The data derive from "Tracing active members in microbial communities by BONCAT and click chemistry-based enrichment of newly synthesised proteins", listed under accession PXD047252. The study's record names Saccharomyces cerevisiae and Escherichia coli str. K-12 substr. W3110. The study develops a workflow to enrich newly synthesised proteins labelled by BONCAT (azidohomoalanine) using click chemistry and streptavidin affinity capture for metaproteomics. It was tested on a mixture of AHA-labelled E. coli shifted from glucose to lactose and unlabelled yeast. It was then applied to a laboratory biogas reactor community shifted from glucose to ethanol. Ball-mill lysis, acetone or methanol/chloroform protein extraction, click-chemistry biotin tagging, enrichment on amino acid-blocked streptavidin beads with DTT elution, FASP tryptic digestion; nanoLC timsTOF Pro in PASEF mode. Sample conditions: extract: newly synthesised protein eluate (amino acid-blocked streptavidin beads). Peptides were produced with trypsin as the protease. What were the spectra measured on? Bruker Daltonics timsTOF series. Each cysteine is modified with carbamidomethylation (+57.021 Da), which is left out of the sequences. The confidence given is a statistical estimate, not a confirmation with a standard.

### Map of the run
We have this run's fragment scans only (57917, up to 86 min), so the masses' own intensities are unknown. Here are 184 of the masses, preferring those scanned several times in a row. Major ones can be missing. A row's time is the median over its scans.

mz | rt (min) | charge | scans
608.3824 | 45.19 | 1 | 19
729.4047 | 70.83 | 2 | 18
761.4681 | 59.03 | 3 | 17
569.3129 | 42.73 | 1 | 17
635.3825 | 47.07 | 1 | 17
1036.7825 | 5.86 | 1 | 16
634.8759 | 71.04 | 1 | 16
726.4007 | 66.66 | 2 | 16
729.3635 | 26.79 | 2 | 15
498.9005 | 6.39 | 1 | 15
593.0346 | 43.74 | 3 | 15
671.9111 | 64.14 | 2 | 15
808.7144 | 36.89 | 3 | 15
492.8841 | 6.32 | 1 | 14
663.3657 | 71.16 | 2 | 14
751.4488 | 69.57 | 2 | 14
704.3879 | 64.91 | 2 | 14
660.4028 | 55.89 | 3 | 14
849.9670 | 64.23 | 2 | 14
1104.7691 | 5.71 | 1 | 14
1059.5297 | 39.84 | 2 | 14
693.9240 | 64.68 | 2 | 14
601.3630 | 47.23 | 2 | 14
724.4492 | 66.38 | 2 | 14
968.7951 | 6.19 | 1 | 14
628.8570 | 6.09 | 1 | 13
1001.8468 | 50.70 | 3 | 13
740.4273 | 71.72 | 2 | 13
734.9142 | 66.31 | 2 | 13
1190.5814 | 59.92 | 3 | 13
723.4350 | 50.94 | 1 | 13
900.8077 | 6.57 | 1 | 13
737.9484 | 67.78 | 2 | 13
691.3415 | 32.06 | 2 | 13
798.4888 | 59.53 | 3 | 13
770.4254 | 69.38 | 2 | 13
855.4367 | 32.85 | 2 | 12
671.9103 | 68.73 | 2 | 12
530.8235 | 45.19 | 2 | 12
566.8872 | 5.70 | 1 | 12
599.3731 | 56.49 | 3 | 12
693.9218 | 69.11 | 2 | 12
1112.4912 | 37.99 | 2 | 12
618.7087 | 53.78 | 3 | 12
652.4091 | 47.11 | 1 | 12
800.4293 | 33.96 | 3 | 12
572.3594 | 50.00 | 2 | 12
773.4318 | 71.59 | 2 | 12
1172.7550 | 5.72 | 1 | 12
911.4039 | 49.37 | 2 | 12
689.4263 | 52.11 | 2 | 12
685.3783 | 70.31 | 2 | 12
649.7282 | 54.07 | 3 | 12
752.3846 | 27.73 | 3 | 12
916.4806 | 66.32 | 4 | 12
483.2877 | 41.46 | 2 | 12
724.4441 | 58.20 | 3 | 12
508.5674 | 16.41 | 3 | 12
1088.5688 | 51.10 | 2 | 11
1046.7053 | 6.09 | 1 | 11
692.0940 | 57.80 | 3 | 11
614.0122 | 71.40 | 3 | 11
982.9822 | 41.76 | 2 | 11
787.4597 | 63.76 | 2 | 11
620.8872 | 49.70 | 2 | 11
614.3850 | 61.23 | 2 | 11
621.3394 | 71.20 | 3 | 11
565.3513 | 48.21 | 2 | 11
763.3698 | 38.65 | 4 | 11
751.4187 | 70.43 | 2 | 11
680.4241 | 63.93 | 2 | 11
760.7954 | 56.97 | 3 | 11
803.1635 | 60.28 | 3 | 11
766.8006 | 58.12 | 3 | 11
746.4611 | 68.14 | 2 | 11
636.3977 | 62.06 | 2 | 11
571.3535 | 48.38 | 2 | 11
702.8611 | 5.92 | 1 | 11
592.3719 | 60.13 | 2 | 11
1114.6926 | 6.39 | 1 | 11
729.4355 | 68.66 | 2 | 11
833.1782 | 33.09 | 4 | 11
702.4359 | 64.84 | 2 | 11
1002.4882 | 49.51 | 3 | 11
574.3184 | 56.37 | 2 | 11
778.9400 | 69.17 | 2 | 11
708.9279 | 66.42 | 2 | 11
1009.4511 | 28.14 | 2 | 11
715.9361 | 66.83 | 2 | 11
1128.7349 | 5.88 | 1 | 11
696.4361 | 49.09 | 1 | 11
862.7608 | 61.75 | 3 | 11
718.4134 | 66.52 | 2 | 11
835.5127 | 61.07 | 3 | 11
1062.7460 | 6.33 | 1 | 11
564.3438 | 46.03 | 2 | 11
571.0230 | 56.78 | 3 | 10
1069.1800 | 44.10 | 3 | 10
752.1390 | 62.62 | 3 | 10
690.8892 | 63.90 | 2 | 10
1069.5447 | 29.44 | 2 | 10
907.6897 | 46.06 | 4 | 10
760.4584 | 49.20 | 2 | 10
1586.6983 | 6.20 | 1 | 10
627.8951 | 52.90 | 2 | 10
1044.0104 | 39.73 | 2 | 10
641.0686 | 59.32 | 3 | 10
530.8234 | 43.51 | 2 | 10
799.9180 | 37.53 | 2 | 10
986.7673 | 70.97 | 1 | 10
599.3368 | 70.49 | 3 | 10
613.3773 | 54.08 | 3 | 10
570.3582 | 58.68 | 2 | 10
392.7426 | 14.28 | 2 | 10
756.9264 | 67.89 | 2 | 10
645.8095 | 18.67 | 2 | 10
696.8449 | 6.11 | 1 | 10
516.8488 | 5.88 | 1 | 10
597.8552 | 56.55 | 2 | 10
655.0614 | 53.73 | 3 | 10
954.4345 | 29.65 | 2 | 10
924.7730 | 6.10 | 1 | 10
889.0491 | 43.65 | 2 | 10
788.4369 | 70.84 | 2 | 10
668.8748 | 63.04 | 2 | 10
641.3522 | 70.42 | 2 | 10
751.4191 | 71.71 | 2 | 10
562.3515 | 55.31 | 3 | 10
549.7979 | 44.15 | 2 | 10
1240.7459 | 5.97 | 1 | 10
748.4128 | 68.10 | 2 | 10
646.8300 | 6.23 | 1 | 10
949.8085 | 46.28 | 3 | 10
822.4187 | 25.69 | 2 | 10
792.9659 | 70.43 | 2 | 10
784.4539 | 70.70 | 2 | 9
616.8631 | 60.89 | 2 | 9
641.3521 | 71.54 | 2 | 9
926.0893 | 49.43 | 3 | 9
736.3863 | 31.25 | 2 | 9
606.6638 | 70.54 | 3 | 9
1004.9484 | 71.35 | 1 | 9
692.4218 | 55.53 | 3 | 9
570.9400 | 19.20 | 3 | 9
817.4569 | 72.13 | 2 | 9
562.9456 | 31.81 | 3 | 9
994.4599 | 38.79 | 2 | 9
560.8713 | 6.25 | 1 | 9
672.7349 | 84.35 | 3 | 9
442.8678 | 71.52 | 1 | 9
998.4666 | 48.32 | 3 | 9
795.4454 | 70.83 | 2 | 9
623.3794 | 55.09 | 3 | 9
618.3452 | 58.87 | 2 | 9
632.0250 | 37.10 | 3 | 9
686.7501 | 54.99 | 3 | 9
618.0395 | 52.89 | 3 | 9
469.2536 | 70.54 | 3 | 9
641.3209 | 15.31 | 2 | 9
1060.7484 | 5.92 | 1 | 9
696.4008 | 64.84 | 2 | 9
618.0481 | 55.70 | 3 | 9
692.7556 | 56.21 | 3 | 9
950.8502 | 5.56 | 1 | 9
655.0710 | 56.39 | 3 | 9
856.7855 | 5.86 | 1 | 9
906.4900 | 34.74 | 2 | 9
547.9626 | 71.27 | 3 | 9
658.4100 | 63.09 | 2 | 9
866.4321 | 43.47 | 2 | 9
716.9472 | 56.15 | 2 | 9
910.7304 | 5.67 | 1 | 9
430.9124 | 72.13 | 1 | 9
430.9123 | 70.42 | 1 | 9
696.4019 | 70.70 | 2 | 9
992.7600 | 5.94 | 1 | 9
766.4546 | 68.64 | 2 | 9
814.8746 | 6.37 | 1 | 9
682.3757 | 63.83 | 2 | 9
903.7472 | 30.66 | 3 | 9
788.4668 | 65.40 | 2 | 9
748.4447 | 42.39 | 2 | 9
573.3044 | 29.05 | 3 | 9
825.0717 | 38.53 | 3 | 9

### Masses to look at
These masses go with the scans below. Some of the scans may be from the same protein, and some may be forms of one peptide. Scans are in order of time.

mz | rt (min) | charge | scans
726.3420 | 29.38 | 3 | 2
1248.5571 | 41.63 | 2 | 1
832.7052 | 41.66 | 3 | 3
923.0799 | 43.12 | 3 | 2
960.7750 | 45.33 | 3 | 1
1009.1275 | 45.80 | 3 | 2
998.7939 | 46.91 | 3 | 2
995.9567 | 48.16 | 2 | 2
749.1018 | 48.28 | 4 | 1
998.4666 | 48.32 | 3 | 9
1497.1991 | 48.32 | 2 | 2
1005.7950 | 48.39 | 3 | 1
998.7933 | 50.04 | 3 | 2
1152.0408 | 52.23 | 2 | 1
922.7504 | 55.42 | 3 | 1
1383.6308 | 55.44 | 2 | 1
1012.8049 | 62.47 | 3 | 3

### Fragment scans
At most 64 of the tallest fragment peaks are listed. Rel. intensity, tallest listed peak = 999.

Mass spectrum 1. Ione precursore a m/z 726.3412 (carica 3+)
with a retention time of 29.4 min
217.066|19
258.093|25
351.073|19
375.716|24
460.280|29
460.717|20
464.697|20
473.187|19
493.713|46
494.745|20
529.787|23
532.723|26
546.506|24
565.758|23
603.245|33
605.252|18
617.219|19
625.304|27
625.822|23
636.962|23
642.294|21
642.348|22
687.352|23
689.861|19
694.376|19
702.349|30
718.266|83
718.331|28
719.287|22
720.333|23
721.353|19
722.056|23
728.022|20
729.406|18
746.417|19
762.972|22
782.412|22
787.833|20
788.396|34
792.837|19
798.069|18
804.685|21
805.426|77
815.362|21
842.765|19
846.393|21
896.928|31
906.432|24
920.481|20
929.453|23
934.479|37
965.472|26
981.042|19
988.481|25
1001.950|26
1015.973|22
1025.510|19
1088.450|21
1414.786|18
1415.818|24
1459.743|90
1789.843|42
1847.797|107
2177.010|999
ID: M(ox)VGT(-h2o)TDDPIDSLEHHAEIAK
ID confidence: 15%
Close rivals: M(ox)VGTT(-h2o)DDPIDSLEHHAEIAK (confidence 15%); M(ox)VGTTD(-h2o)DPIDSLEHHAEIAK (confidence 5%); M(ox)VGTTDD(-h2o)PIDSLEHHAEIAK (confidence 5%)
The site of the modification is ambiguous.
From: Uronate isomerase (uxaC, P0A8G3), if the peptide is right
What each peak is (top candidate):
460.280  y4
603.245  b6
625.304  y11^2+
718.266  b7
720.333  prec-H2O^3+
788.396  y7-NH3
805.426  y7
934.479  y8
1015.973  b19^2+
1459.743  y13
2177.010  prec

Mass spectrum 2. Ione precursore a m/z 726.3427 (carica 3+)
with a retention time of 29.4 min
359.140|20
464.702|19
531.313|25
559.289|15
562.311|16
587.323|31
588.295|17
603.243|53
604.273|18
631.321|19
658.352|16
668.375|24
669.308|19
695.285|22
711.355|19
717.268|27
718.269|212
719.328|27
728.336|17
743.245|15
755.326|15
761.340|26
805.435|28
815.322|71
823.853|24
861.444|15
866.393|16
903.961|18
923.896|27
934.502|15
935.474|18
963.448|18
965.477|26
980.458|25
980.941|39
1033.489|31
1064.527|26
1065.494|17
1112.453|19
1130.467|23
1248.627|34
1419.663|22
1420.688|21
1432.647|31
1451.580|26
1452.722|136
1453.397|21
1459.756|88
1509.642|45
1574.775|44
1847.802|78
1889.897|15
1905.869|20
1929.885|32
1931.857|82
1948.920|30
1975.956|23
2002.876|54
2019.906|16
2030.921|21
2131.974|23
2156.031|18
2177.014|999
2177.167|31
ID: M(ox)VGT(-h2o)TDDPIDSLEHHAEIAK
ID confidence: 35%
Close rivals: M(ox)VGTT(-h2o)DDPIDSLEHHAEIAK (confidence 35%); M(ox)VGTTD(-h2o)DPIDSLEHHAEIAK (confidence 15%)
The site of the modification is ambiguous.
From: Uronate isomerase (uxaC, P0A8G3)
What each peak is (top candidate):
531.313  y5
559.289  y10-NH3^2+
603.243  b6
668.375  y6
718.269  b7
755.326  b14^2+
805.435  y7
815.322  b8
823.853  b15^2+
923.896  b17^2+
1112.453  b11-H2O
1130.467  b11
1459.756  y13
1509.642  b14
1574.775  y14
2030.921  b19
2177.014  prec

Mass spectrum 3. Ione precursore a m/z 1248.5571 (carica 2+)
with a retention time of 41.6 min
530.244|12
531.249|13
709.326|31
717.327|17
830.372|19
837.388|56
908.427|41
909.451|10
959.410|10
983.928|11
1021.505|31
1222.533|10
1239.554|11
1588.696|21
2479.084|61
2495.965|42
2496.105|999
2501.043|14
ID: TADEIWNECNELLAQDNFSAR
ID confidence: 90%
Close rivals: none close
From: Uronate isomerase (uxaC, P0A8G3)
What each peak is:
530.244  b5
709.326  y6
830.372  b7
837.388  y7
908.427  y8
959.410  b8
983.928  y16^2+
1021.505  y9
1239.554  prec-H2O^2+
1588.696  b13
2496.105  prec

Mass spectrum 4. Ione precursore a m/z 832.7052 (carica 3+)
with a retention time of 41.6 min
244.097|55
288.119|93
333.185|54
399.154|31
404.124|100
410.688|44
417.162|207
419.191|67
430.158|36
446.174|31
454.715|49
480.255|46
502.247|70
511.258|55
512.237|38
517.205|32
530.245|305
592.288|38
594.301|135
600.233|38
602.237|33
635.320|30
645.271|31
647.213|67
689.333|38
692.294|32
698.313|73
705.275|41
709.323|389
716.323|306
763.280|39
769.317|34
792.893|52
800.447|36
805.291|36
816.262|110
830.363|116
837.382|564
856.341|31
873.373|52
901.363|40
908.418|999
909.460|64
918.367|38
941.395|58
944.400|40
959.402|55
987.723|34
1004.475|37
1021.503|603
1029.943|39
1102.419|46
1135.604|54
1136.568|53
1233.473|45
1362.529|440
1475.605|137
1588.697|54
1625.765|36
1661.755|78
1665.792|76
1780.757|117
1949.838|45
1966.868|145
The same neutral mass as scan 3, in a different charge state and at about the same time. The peaks in common include scan 3's b5, b7, b8, b13, y6, y7, y8 and y9.
ID: TADEIWNECNELLAQDNFSAR
ID confidence: 99%
Close rivals: none close
From: Uronate isomerase (uxaC, P0A8G3)
What each peak is:
288.119  b3
333.185  y3
399.154  b4-H2O
404.124  int(NEC)
410.688  y7-NH3^2+
417.162  b4
419.191  y7^2+
454.715  y8^2+
480.255  y4
502.247  y9-H2O^2+
511.258  y9^2+
512.237  b5-H2O
517.205  int(CNEL)
530.245  b5
594.301  y5
689.333  y12^2+
692.294  y6-NH3
698.313  b6-H2O
709.323  y6
716.323  b6
830.363  b7
837.382  y7
908.418  y8
941.395  b8-H2O
959.402  b8
1004.475  y9-NH3
1021.503  y9
1102.419  b9-NH3
1233.473  b10
1362.529  b11
1475.605  b12
1588.697  b13
1780.757  y15
1949.838  y16-NH3
1966.868  y16

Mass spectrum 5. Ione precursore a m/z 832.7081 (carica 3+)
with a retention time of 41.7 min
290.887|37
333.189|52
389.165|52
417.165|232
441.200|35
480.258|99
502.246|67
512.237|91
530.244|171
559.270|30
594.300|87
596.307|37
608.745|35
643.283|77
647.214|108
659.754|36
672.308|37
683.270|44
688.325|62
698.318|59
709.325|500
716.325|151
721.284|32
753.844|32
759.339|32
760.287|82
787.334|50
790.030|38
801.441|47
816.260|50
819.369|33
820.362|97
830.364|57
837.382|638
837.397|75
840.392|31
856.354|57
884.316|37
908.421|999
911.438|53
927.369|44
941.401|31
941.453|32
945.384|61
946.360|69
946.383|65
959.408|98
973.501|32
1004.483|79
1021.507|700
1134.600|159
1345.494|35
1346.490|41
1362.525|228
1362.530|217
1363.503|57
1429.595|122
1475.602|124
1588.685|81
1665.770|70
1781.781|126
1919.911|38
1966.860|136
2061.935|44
Same neutral mass as scan 3, in a different charge state and at about the same time. Recurring here: scan 3's b5, b7, b8, b13, y6, y7, y8 and y9.
ID: TADEIWNECNELLAQDNFSAR
ID confidence: 99%
Close rivals: none close
From: Uronate isomerase (uxaC, P0A8G3)
What each peak is:
333.189  y3
389.165  a4
417.165  b4
480.258  y4
502.246  y9-H2O^2+
512.237  b5-H2O
530.244  b5
594.300  y5
688.325  a6
698.318  b6-H2O
709.325  y6
716.325  b6
819.369  y7-H2O
820.362  y7-NH3
830.364  b7
837.382  y7
908.421  y8
941.401  b8-H2O
959.408  b8
1004.483  y9-NH3
1021.507  y9
1134.600  y10
1345.494  b11-NH3
1346.490  b11-NH3 isotope
1362.525  b11
1475.602  b12
1588.685  b13
1966.860  y16
2061.935  y17-H2O

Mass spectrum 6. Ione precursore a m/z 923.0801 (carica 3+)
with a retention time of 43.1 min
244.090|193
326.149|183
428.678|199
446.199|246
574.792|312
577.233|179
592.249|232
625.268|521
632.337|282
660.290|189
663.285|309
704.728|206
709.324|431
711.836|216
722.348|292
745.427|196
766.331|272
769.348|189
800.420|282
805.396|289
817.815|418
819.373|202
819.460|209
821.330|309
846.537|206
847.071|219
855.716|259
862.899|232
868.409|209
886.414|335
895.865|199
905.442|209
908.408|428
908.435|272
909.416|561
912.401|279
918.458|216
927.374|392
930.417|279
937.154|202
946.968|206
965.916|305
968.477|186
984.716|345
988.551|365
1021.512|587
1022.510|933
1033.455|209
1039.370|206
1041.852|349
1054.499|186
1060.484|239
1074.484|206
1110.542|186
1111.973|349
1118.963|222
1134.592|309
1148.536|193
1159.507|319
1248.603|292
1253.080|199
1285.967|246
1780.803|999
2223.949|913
Against scan 5, this peptide measures about 271.12 Da heavier. Shared peaks include that scan's y6, y8, y9 and y10.
ID: SPSTADEIWNECNELLAQDNFSAR
ID confidence: 85%
Close rivals: none close
From: Uronate isomerase (uxaC, P0A8G3)
What each peak is:
446.199  y8-NH3^2+
709.324  y6
769.348  y13^2+
819.373  y7-H2O
908.435  y8
1021.512  y9
1134.592  y10
1780.803  y15

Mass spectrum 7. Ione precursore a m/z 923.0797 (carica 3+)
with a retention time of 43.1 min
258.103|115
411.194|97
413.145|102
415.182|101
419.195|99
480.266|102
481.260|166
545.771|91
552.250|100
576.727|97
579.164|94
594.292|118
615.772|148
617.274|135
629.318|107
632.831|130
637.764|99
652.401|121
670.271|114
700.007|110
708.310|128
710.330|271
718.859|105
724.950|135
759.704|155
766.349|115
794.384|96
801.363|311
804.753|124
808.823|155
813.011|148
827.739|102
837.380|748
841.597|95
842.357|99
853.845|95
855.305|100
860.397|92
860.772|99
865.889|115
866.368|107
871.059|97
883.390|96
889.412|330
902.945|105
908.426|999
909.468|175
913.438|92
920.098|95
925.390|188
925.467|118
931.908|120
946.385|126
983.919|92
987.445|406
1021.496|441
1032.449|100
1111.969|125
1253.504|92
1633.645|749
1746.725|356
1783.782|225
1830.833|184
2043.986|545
Compared with scan 5, the neutral mass is about 271.11 Da heavier. Shared peaks include that scan's y4, y5, y7, y8 and y9. Shifted by that mass: scan 5's b5 to 801.363 (b8 here), b6 to 987.445 (b9 here), b11 to 1633.645 (b14 here), b12 to 1746.725 (b15 here).
ID: SPSTADEIWNECNELLAQDNFSAR
ID confidence: 90%
Close rivals: none close
From: Uronate isomerase (uxaC, P0A8G3)
What each peak is:
419.195  y7^2+
480.266  y4
594.292  y5
670.271  b7-H2O
801.363  b8
837.380  y7
908.426  y8
987.445  b9
1021.496  y9
1633.645  b14
1746.725  b15

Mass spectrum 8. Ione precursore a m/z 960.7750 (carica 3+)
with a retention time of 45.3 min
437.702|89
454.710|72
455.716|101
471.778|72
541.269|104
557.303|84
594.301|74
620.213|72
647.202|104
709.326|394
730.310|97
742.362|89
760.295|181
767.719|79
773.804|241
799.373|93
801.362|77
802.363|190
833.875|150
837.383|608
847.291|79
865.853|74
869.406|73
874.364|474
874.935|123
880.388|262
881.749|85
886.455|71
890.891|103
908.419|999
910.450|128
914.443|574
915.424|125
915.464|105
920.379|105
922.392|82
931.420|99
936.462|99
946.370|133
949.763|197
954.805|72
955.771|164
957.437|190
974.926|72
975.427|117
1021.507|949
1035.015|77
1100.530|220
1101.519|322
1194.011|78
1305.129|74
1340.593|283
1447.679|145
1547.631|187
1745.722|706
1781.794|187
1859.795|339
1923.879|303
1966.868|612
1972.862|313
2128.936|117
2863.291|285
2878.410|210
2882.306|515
Relative to scan 6, the neutral mass is about 113.08 Da heavier. Shared peaks include scan 6's y6, y8 and y9.
ID: LSPSTADEIWNECNELLAQDNFSAR
ID confidence: 90%
Close rivals: none close
From: Uronate isomerase (uxaC, P0A8G3)
What each peak is:
454.710  y8^2+
557.303  b6
594.301  y5
709.326  y6
801.362  b8
833.875  y14^2+
837.383  y7
886.455  a9
890.891  y15^2+
908.419  y8
914.443  b9
974.926  y16-H2O^2+
975.427  y16-NH3^2+
1021.507  y9
1100.530  b10
1340.593  y23^2+
1859.795  b16
1966.868  y16
1972.862  b17

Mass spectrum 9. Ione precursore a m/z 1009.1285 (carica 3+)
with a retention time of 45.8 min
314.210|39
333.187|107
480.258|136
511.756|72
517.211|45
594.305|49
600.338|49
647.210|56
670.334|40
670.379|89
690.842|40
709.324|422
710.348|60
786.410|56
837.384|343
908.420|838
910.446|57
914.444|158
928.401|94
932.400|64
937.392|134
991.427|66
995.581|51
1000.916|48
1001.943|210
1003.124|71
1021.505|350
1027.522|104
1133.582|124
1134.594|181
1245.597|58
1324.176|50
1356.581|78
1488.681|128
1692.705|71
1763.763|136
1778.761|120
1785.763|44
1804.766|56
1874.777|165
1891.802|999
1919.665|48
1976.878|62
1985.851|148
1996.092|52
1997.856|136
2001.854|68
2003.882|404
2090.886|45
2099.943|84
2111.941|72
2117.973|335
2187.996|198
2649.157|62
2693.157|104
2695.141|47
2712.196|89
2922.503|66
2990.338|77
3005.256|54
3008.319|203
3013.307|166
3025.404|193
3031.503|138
Against scan 8, the neutral mass is about 145.06 Da heavier. Shared peaks include scan 8's y5, y6, y7, y8 and y9. Moved by the same mass: scan 8's b10 to 1245.597 (b11 here), y16 to 2111.941 (y17 here).
ID: LLSPSTADEIW(diox)NECNELLAQDNFSAR
ID confidence: 90%
Close rivals: none close
From: Uronate isomerase (uxaC, P0A8G3)
What each peak is:
314.210  b3
333.187  y3
480.258  y4
594.305  y5
670.379  b7
709.324  y6
837.384  y7
908.420  y8
914.444  b9
991.427  y16-NH3^2+
1003.124  prec-H2O^3+
1021.505  y9
1027.522  b10
1134.594  y10
1245.597  b11
1356.581  y23^2+
1488.681  b13
1763.763  y15-NH3
1874.777  b16-NH3
1891.802  b16
2099.943  b18-H2O
2111.941  y17
2117.973  b18
2693.157  b23
2695.141  y23-NH3
2712.196  y23

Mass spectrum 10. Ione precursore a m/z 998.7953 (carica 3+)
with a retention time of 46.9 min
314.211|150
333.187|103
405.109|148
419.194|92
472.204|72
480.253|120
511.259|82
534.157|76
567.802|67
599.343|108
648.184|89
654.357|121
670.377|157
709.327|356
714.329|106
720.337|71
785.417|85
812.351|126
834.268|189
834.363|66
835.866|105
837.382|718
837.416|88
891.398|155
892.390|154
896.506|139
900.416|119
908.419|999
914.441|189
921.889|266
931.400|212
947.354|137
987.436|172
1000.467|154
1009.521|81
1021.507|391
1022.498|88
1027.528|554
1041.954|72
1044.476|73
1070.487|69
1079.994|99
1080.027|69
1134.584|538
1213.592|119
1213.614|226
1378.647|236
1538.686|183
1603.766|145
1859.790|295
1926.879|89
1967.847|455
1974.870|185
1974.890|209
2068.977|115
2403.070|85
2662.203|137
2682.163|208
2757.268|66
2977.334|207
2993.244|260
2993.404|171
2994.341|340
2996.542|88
Against scan 9, the neutral mass is about 31.00 Da lighter. Shared peaks include scan 9's b10, y3, y4, y6, y7, y8, y9 and y10. Shifted by that mass: that scan's b23 to 2662.203.
ID: LLSPSTADEIWNECN(deam)ELLAQDNFSAR
ID confidence: 95%
Close rivals: none close
From: Uronate isomerase (uxaC, P0A8G3)
What each peak is:
314.211  b3
333.187  y3
405.109  int(ECN(deam))
419.194  y7^2+
472.204  int(PSTAD)
480.253  y4
511.259  y9^2+
567.802  y10^2+
599.343  b6
670.377  b7
709.327  y6
785.417  b8
834.363  y14^2+
837.382  y7
891.398  y15^2+
908.419  y8
914.441  b9
1009.521  b10-H2O
1021.507  y9
1027.528  b10
1134.584  y10
1213.614  b11
1378.647  y12
1538.686  y13
1967.847  y16
2068.977  b18-H2O
2662.203  b23

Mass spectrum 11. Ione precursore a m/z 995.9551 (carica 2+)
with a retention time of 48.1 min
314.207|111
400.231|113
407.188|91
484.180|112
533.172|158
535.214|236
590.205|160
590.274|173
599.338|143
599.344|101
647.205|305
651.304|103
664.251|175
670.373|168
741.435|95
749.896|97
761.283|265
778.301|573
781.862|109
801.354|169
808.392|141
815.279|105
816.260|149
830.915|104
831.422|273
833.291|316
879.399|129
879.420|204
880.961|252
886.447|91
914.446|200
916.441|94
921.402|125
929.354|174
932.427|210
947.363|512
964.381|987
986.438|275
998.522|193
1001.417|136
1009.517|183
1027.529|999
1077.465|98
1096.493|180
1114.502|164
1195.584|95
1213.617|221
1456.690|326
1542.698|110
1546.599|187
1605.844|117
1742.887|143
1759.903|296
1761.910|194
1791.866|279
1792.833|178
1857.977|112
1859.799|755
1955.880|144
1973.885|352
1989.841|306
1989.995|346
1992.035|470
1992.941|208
Relative to scan 10, the neutral mass is about 1003.47 Da lighter. Shared peaks include that scan's b3, b6, b7, b9, b10 and b11. Moved by the same mass: scan 10's y13 to 535.214 (y4 here), y16 to 964.381 (y7 here).
ID: LLSPSTADEIWNECNEL
ID confidence: 99%
Close rivals: none close
From: Uronate isomerase (uxaC, P0A8G3)
What each peak is:
314.207  b3
535.214  y4
590.205  int(WNEC)
599.338  b6
670.373  b7
761.283  y6-NH3
778.301  y6
886.447  a9
914.446  b9
947.363  y7-NH3
964.381  y7
1009.517  b10-H2O
1027.529  b10
1077.465  y8
1213.617  b11
1456.690  b13
1859.799  b16

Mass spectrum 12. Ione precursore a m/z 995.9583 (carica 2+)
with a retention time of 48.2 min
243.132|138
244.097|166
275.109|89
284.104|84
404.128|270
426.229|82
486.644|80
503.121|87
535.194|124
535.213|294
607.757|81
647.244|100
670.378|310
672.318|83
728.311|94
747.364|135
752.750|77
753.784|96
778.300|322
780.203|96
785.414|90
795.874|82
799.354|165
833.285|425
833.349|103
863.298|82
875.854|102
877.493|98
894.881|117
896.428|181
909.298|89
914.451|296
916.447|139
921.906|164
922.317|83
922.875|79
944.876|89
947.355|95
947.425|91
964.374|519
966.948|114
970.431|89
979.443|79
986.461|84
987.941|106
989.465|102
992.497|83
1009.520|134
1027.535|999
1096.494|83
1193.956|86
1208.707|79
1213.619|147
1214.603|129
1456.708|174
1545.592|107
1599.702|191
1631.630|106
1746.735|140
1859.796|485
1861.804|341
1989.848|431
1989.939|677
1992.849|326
The same precursor as scan 11 and at about the same time. Shared peaks include that scan's b9, b10, b11, b13, b16, y4, y6 and y7.
ID: LLSPSTADEIWNECNEL
ID confidence: 90%
Close rivals: none close
From: Uronate isomerase (uxaC, P0A8G3)
What each peak is:
243.132  y2-H2O
404.128  int(NEC)
535.213  y4
647.244  y5-NH3
670.378  b7
778.300  y6
785.414  b8
896.428  b9-H2O
914.451  b9
947.355  y7-NH3
964.374  y7
1009.520  b10-H2O
1027.535  b10
1213.619  b11
1456.708  b13
1599.702  b14-NH3
1746.735  y15-H2O
1859.796  b16

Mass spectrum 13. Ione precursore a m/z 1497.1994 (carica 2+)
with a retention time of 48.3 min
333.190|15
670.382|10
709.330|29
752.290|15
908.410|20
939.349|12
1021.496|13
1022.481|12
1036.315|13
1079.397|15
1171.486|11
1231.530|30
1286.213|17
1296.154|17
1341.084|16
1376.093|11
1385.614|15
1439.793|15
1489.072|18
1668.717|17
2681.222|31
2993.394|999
Relative to scan 10, the neutral mass is about 0.98 Da lighter. Shared peaks include that scan's b7, y3, y6, y8 and y9.
ID: LLSPSTADEIWNECNELLAQDNFSAR
ID confidence: 60%
Close rivals: none close
From: Uronate isomerase (uxaC, P0A8G3), if the peptide is right
What each peak is:
333.190  y3
670.382  b7
709.330  y6
908.410  y8
1021.496  y9
2993.394  prec

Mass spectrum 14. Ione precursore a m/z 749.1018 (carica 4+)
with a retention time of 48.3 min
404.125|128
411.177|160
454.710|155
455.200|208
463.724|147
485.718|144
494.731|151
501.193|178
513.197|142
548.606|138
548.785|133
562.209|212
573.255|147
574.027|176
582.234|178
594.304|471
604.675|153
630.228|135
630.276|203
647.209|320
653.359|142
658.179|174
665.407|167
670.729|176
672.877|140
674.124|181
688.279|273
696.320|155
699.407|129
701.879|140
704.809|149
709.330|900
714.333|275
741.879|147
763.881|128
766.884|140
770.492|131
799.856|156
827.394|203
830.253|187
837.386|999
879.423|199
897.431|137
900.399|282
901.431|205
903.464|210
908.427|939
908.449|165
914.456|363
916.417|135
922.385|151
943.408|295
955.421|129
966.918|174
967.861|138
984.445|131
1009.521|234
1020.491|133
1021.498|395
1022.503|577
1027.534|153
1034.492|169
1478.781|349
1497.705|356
Relative to scan 10, the neutral mass is about 0.99 Da lighter. The peaks in common include that scan's b9, b10, y6, y7, y8 and y9.
ID: LLSPSTADEIWNECNELLAQDNFSAR
ID confidence: 90%
Close rivals: none close
From: Uronate isomerase (uxaC, P0A8G3)
What each peak is:
404.125  int(NEC)
454.710  y8^2+
594.304  y5
709.330  y6
837.386  y7
908.427  y8
914.456  b9
1009.521  b10-H2O
1021.498  y9
1027.534  b10

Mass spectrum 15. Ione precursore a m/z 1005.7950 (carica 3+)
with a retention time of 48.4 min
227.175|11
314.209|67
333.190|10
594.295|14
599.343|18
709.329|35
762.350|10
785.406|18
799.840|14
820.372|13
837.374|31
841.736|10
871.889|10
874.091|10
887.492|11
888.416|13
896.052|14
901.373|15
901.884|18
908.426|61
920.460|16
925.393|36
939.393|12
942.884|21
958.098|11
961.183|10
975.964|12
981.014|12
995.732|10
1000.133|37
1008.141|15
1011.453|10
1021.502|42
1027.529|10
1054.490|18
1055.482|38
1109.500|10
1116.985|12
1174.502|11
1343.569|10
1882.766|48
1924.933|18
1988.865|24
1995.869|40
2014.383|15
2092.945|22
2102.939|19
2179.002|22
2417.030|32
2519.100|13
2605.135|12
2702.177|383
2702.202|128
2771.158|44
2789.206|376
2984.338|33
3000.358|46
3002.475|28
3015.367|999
Relative to scan 14, this peptide measures about 21.99 Da heavier. Recurring here: that scan's b10, y5, y6, y7, y8 and y9.
ID: LLSPSTADEIWNECNELLAQDNFSAR, carrying a sodium ion in place of a proton (+21.982 Da) at an undetermined site
ID confidence: 90%
Close rivals: none close
From: Uronate isomerase (uxaC, P0A8G3)
What each peak is:
227.175  b2
314.209  b3
333.190  y3
594.295  y5
599.343  b6
709.329  y6
785.406  b8
820.372  y7-NH3
837.374  y7
901.884  y15^2+
908.426  y8
1000.133  prec-NH3^3+
1021.502  y9
1027.529  b10
1988.865  y16
2179.002  b19
2417.030  y20
2519.100  b22-NH3
2605.135  y22
2702.177  y23
2771.158  y24-H2O
2789.206  y24
3015.367  prec

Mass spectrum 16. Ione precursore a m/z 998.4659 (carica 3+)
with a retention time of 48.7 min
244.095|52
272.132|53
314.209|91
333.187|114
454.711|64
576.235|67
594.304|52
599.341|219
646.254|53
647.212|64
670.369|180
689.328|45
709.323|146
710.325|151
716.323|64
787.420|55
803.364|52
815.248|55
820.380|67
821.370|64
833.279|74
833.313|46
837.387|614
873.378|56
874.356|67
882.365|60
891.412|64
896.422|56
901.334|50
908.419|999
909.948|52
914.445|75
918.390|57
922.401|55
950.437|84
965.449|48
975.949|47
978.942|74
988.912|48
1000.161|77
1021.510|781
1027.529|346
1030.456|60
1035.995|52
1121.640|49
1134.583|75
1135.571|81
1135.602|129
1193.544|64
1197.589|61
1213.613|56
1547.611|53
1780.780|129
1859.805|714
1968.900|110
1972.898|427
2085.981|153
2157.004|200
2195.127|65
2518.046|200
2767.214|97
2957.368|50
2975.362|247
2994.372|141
The same neutral mass as scan 14, at another charge and at about the same time. Shared peaks include that scan's b9, b10, y5, y6, y7, y8, y8^2+ and y9.
ID: LLSPSTADEIWNECNELLAQDNFSAR
ID confidence: 99%
Close rivals: none close
From: Uronate isomerase (uxaC, P0A8G3)
What each peak is:
314.209  b3
333.187  y3
454.711  y8^2+
594.304  y5
599.341  b6
670.369  b7
689.328  y12^2+
709.323  y6
837.387  y7
891.412  y8-NH3
896.422  b9-H2O
908.419  y8
914.445  b9
1021.510  y9
1027.529  b10
1134.583  y10
1213.613  b11
1780.780  y15
1859.805  b16
1972.898  b17
2085.981  b18
2157.004  b19
2767.214  y24

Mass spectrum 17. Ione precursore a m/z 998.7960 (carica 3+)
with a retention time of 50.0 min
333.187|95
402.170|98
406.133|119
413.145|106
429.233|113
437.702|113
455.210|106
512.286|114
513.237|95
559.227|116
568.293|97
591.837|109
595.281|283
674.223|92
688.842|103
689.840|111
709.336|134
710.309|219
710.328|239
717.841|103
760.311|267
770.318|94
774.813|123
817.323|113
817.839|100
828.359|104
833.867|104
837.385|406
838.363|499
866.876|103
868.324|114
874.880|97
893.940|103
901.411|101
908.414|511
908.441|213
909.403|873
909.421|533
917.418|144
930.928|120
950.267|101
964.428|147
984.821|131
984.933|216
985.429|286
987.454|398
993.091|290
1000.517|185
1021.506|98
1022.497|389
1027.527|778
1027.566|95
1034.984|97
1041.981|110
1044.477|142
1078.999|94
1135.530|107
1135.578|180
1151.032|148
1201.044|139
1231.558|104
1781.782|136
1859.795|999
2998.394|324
Compared with scan 14, this peptide measures about 0.99 Da heavier. Shared peaks include that scan's b10. Shifted by that mass, divided by the ion's charge: that scan's y5 to 595.281, y6 to 710.309, y7 to 838.363, y8 to 909.403, y8^2+ to 455.210.
ID: LLSPSTADEIWNECNELLAQDN(deam)FSAR
ID confidence: 90%
Close rivals: none close
From: Uronate isomerase (uxaC, P0A8G3)
What each peak is:
333.187  y3
455.210  y8^2+
568.293  y10^2+
595.281  y5
689.840  y12^2+
710.309  y6
838.363  y7
909.403  y8
1022.497  y9
1027.527  b10
1135.578  y10
1781.782  y15
1859.795  b16

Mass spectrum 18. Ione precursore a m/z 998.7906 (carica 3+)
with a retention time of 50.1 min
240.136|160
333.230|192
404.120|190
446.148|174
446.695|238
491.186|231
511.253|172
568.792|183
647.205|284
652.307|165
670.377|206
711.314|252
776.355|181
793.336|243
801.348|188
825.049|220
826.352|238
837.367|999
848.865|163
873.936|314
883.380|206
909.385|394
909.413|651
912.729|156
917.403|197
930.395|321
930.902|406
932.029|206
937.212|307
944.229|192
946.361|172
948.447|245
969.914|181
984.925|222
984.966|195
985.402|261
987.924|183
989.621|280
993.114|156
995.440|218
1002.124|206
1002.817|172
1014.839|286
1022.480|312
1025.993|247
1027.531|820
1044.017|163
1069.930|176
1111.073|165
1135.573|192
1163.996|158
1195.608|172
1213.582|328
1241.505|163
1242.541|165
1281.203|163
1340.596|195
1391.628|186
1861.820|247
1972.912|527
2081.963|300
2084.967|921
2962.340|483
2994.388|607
ID: LLSPSTADEIWNECNELLAQDN(deam)FSAR
ID confidence: 40%
Close rivals: LLSPSTADEIWNECNELLAQ(deam)DNFSAR (confidence 10%)
The site of the modification is ambiguous.
From: Uronate isomerase (uxaC, P0A8G3), if the peptide is right
What each peak is (top candidate):
446.695  y8-NH3^2+
670.377  b7
909.413  y8
993.114  prec-NH3^3+
1022.480  y9
1027.531  b10
1135.573  y10
1195.608  b11-H2O
1972.912  b17
2994.388  prec

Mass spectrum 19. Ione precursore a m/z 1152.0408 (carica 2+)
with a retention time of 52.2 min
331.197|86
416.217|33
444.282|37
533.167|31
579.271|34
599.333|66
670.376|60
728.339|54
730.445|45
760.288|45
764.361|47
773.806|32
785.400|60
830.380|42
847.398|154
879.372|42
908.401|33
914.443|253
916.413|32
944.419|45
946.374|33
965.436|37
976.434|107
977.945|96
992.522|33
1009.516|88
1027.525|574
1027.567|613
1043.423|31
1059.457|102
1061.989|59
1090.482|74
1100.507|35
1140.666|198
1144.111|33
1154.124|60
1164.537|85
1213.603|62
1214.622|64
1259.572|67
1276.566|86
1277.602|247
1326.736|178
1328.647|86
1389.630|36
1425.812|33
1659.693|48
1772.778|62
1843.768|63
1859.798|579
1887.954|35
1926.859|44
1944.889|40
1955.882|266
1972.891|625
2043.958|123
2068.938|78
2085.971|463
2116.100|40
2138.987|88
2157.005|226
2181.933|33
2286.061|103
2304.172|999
Compared with scan 12, the neutral mass is about 312.16 Da heavier. Recurring here: scan 12's b7, b8, b9, b10, b11 and b16. Moved by the same mass: scan 12's y6 to 1090.482 (y9 here), y7 to 1276.566 (y10 here).
ID: LLSPSTADEIWNECNELLAQ
ID confidence: 99%
Close rivals: none close
From: Uronate isomerase (uxaC, P0A8G3)
What each peak is:
331.197  y3
444.282  y4
533.167  int(ECNE)
599.333  b6
670.376  b7
785.400  b8
830.380  y7-NH3
847.398  y7
914.443  b9
976.434  y8
1009.516  b10-H2O
1027.525  b10
1090.482  y9
1213.603  b11
1276.566  y10
1389.630  y11
1859.798  b16
1944.889  a17
1955.882  b17-NH3
1972.891  b17
2068.938  b18-NH3
2085.971  b18
2138.987  b19-H2O
2157.005  b19

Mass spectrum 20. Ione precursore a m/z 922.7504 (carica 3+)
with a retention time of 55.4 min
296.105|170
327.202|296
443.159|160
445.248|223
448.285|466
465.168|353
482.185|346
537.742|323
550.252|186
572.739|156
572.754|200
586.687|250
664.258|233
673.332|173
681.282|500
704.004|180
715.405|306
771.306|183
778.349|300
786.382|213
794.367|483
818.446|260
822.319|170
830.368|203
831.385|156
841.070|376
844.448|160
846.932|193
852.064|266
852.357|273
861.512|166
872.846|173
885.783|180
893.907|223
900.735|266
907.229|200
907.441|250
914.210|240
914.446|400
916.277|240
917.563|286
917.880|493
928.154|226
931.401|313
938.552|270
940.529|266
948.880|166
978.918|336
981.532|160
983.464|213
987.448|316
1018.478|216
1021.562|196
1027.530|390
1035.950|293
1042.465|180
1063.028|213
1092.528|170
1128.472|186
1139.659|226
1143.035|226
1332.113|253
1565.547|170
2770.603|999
Against scan 16, this peptide measures about 227.15 Da lighter. The peaks in common include that scan's b9 and b10. Shifted by that mass: that scan's y6 to 482.185 (y4 here), y8 to 681.282 (y6 here), y9 to 794.367 (y7 here).
ID: LLSPSTADEIWNECNELLAQDNFS
ID confidence: 90%
Close rivals: none close
From: Uronate isomerase (uxaC, P0A8G3)
What each peak is:
482.185  y4
664.258  y6-NH3
681.282  y6
794.367  y7
914.446  b9
1018.478  y9-H2O
1027.530  b10

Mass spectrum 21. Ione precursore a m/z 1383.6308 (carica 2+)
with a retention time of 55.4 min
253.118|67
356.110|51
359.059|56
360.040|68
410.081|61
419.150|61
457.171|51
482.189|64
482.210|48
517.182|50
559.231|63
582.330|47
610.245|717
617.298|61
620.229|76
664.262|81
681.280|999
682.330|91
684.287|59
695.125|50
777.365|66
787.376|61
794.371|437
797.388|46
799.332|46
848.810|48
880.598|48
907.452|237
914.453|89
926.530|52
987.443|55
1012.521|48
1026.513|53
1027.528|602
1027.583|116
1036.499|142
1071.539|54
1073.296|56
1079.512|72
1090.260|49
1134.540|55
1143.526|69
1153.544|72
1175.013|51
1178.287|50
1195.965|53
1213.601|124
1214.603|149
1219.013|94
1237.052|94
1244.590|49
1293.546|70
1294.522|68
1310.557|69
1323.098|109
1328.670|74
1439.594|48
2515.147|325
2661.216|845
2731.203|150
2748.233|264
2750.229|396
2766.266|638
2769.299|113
The same neutral mass as scan 20, in a different charge state and at about the same time. The peaks in common include that scan's b9, b10, y4, y6 and y7.
ID: LLSPSTADEIWNECNELLAQDNFS
ID confidence: 99%
Close rivals: none close
From: Uronate isomerase (uxaC, P0A8G3)
What each peak is:
253.118  y2
482.189  y4
610.245  y5
664.262  y6-NH3
681.280  y6
794.371  y7
907.452  y8
914.453  b9
1027.528  b10
1036.499  y9
1213.601  b11
1214.603  b11 isotope
1293.546  y11-NH3
1310.557  y11
1439.594  y12
2661.216  b23
2766.266  prec

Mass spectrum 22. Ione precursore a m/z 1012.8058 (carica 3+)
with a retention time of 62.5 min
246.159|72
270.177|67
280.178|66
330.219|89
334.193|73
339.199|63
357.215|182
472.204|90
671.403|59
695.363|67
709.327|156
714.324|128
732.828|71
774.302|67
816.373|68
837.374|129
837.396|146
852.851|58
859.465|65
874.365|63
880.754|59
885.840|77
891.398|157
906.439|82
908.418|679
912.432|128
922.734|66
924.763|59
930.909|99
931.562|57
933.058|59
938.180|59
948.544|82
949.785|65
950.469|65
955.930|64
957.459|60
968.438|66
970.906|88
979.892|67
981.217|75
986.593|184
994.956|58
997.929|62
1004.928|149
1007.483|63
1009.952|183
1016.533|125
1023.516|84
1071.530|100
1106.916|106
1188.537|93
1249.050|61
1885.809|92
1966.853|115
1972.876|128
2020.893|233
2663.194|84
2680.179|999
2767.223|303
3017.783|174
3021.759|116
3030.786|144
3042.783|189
ID: (carb)-LLSPSTADEIWNECNELLAQDNFSAR
ID confidence: 40%
Close rivals: none close
From: Uronate isomerase (uxaC, P0A8G3), if the peptide is right
What each peak is:
246.159  y2
270.177  b2
339.199  b3-H2O
357.215  b3
472.204  int(PSTAD)
695.363  b7-H2O
709.327  y6
837.396  y7
891.398  y8-NH3
908.418  y8
957.459  b9
1885.809  b16-NH3
1966.853  y16
2663.194  y23-NH3
2680.179  y23
2767.223  y24

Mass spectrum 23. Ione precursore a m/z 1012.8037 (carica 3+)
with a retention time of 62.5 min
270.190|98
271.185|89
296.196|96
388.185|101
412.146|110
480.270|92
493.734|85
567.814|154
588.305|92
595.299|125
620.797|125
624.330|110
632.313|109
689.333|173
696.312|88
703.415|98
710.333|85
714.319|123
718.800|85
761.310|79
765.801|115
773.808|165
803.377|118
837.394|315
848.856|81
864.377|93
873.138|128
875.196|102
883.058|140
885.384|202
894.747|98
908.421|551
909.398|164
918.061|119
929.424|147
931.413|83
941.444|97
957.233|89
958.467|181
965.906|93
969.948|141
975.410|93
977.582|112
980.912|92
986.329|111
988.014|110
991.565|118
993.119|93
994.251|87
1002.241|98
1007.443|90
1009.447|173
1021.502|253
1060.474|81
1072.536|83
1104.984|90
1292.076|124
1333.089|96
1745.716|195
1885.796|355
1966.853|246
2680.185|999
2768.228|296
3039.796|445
ID: unassigned

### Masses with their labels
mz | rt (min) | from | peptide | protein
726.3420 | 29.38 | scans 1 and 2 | M(ox)VGT(-h2o)TDDPIDSLEHHAEIAK (site uncertain) | uxaC
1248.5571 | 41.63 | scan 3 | TADEIWNECNELLAQDNFSAR | uxaC
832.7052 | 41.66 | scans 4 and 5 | TADEIWNECNELLAQDNFSAR | uxaC
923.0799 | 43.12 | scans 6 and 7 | SPSTADEIWNECNELLAQDNFSAR | uxaC
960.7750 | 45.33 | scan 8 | LSPSTADEIWNECNELLAQDNFSAR | uxaC
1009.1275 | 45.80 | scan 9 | LLSPSTADEIW(diox)NECNELLAQDNFSAR | uxaC
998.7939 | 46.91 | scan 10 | LLSPSTADEIWNECN(deam)ELLAQDNFSAR | uxaC
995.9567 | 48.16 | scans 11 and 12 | LLSPSTADEIWNECNEL | uxaC
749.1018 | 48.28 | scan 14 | LLSPSTADEIWNECNELLAQDNFSAR | uxaC
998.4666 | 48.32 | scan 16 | LLSPSTADEIWNECNELLAQDNFSAR | uxaC
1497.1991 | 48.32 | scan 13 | LLSPSTADEIWNECNELLAQDNFSAR (uncertain) | uxaC, if the peptide is right
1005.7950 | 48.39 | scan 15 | LLSPSTADEIWNECNELLAQDNFSAR, carrying a sodium ion in place of a proton (+21.982 Da) at an undetermined site | uxaC
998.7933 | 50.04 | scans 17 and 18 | LLSPSTADEIWNECNELLAQDN(deam)FSAR | uxaC
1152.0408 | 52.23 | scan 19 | LLSPSTADEIWNECNELLAQ | uxaC
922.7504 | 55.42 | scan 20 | LLSPSTADEIWNECNELLAQDNFS | uxaC
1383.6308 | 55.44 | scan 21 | LLSPSTADEIWNECNELLAQDNFS | uxaC
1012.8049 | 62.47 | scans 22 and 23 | (carb)-LLSPSTADEIWNECNELLAQDNFSAR (only a guess) | uxaC, if the peptide is right

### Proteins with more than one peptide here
- Scans 2, 3, 4, 5, 6, 7, 8, 9, 10, 11, 12, 14, 15, 16, 17, 19, 20 and 21: 8 peptides of Uronate isomerase (uxaC, P0A8G3). These scans cover residues 118-143 and 153-172 of its 470 residues. Scans 1, 13, 18 and 22 may belong here too.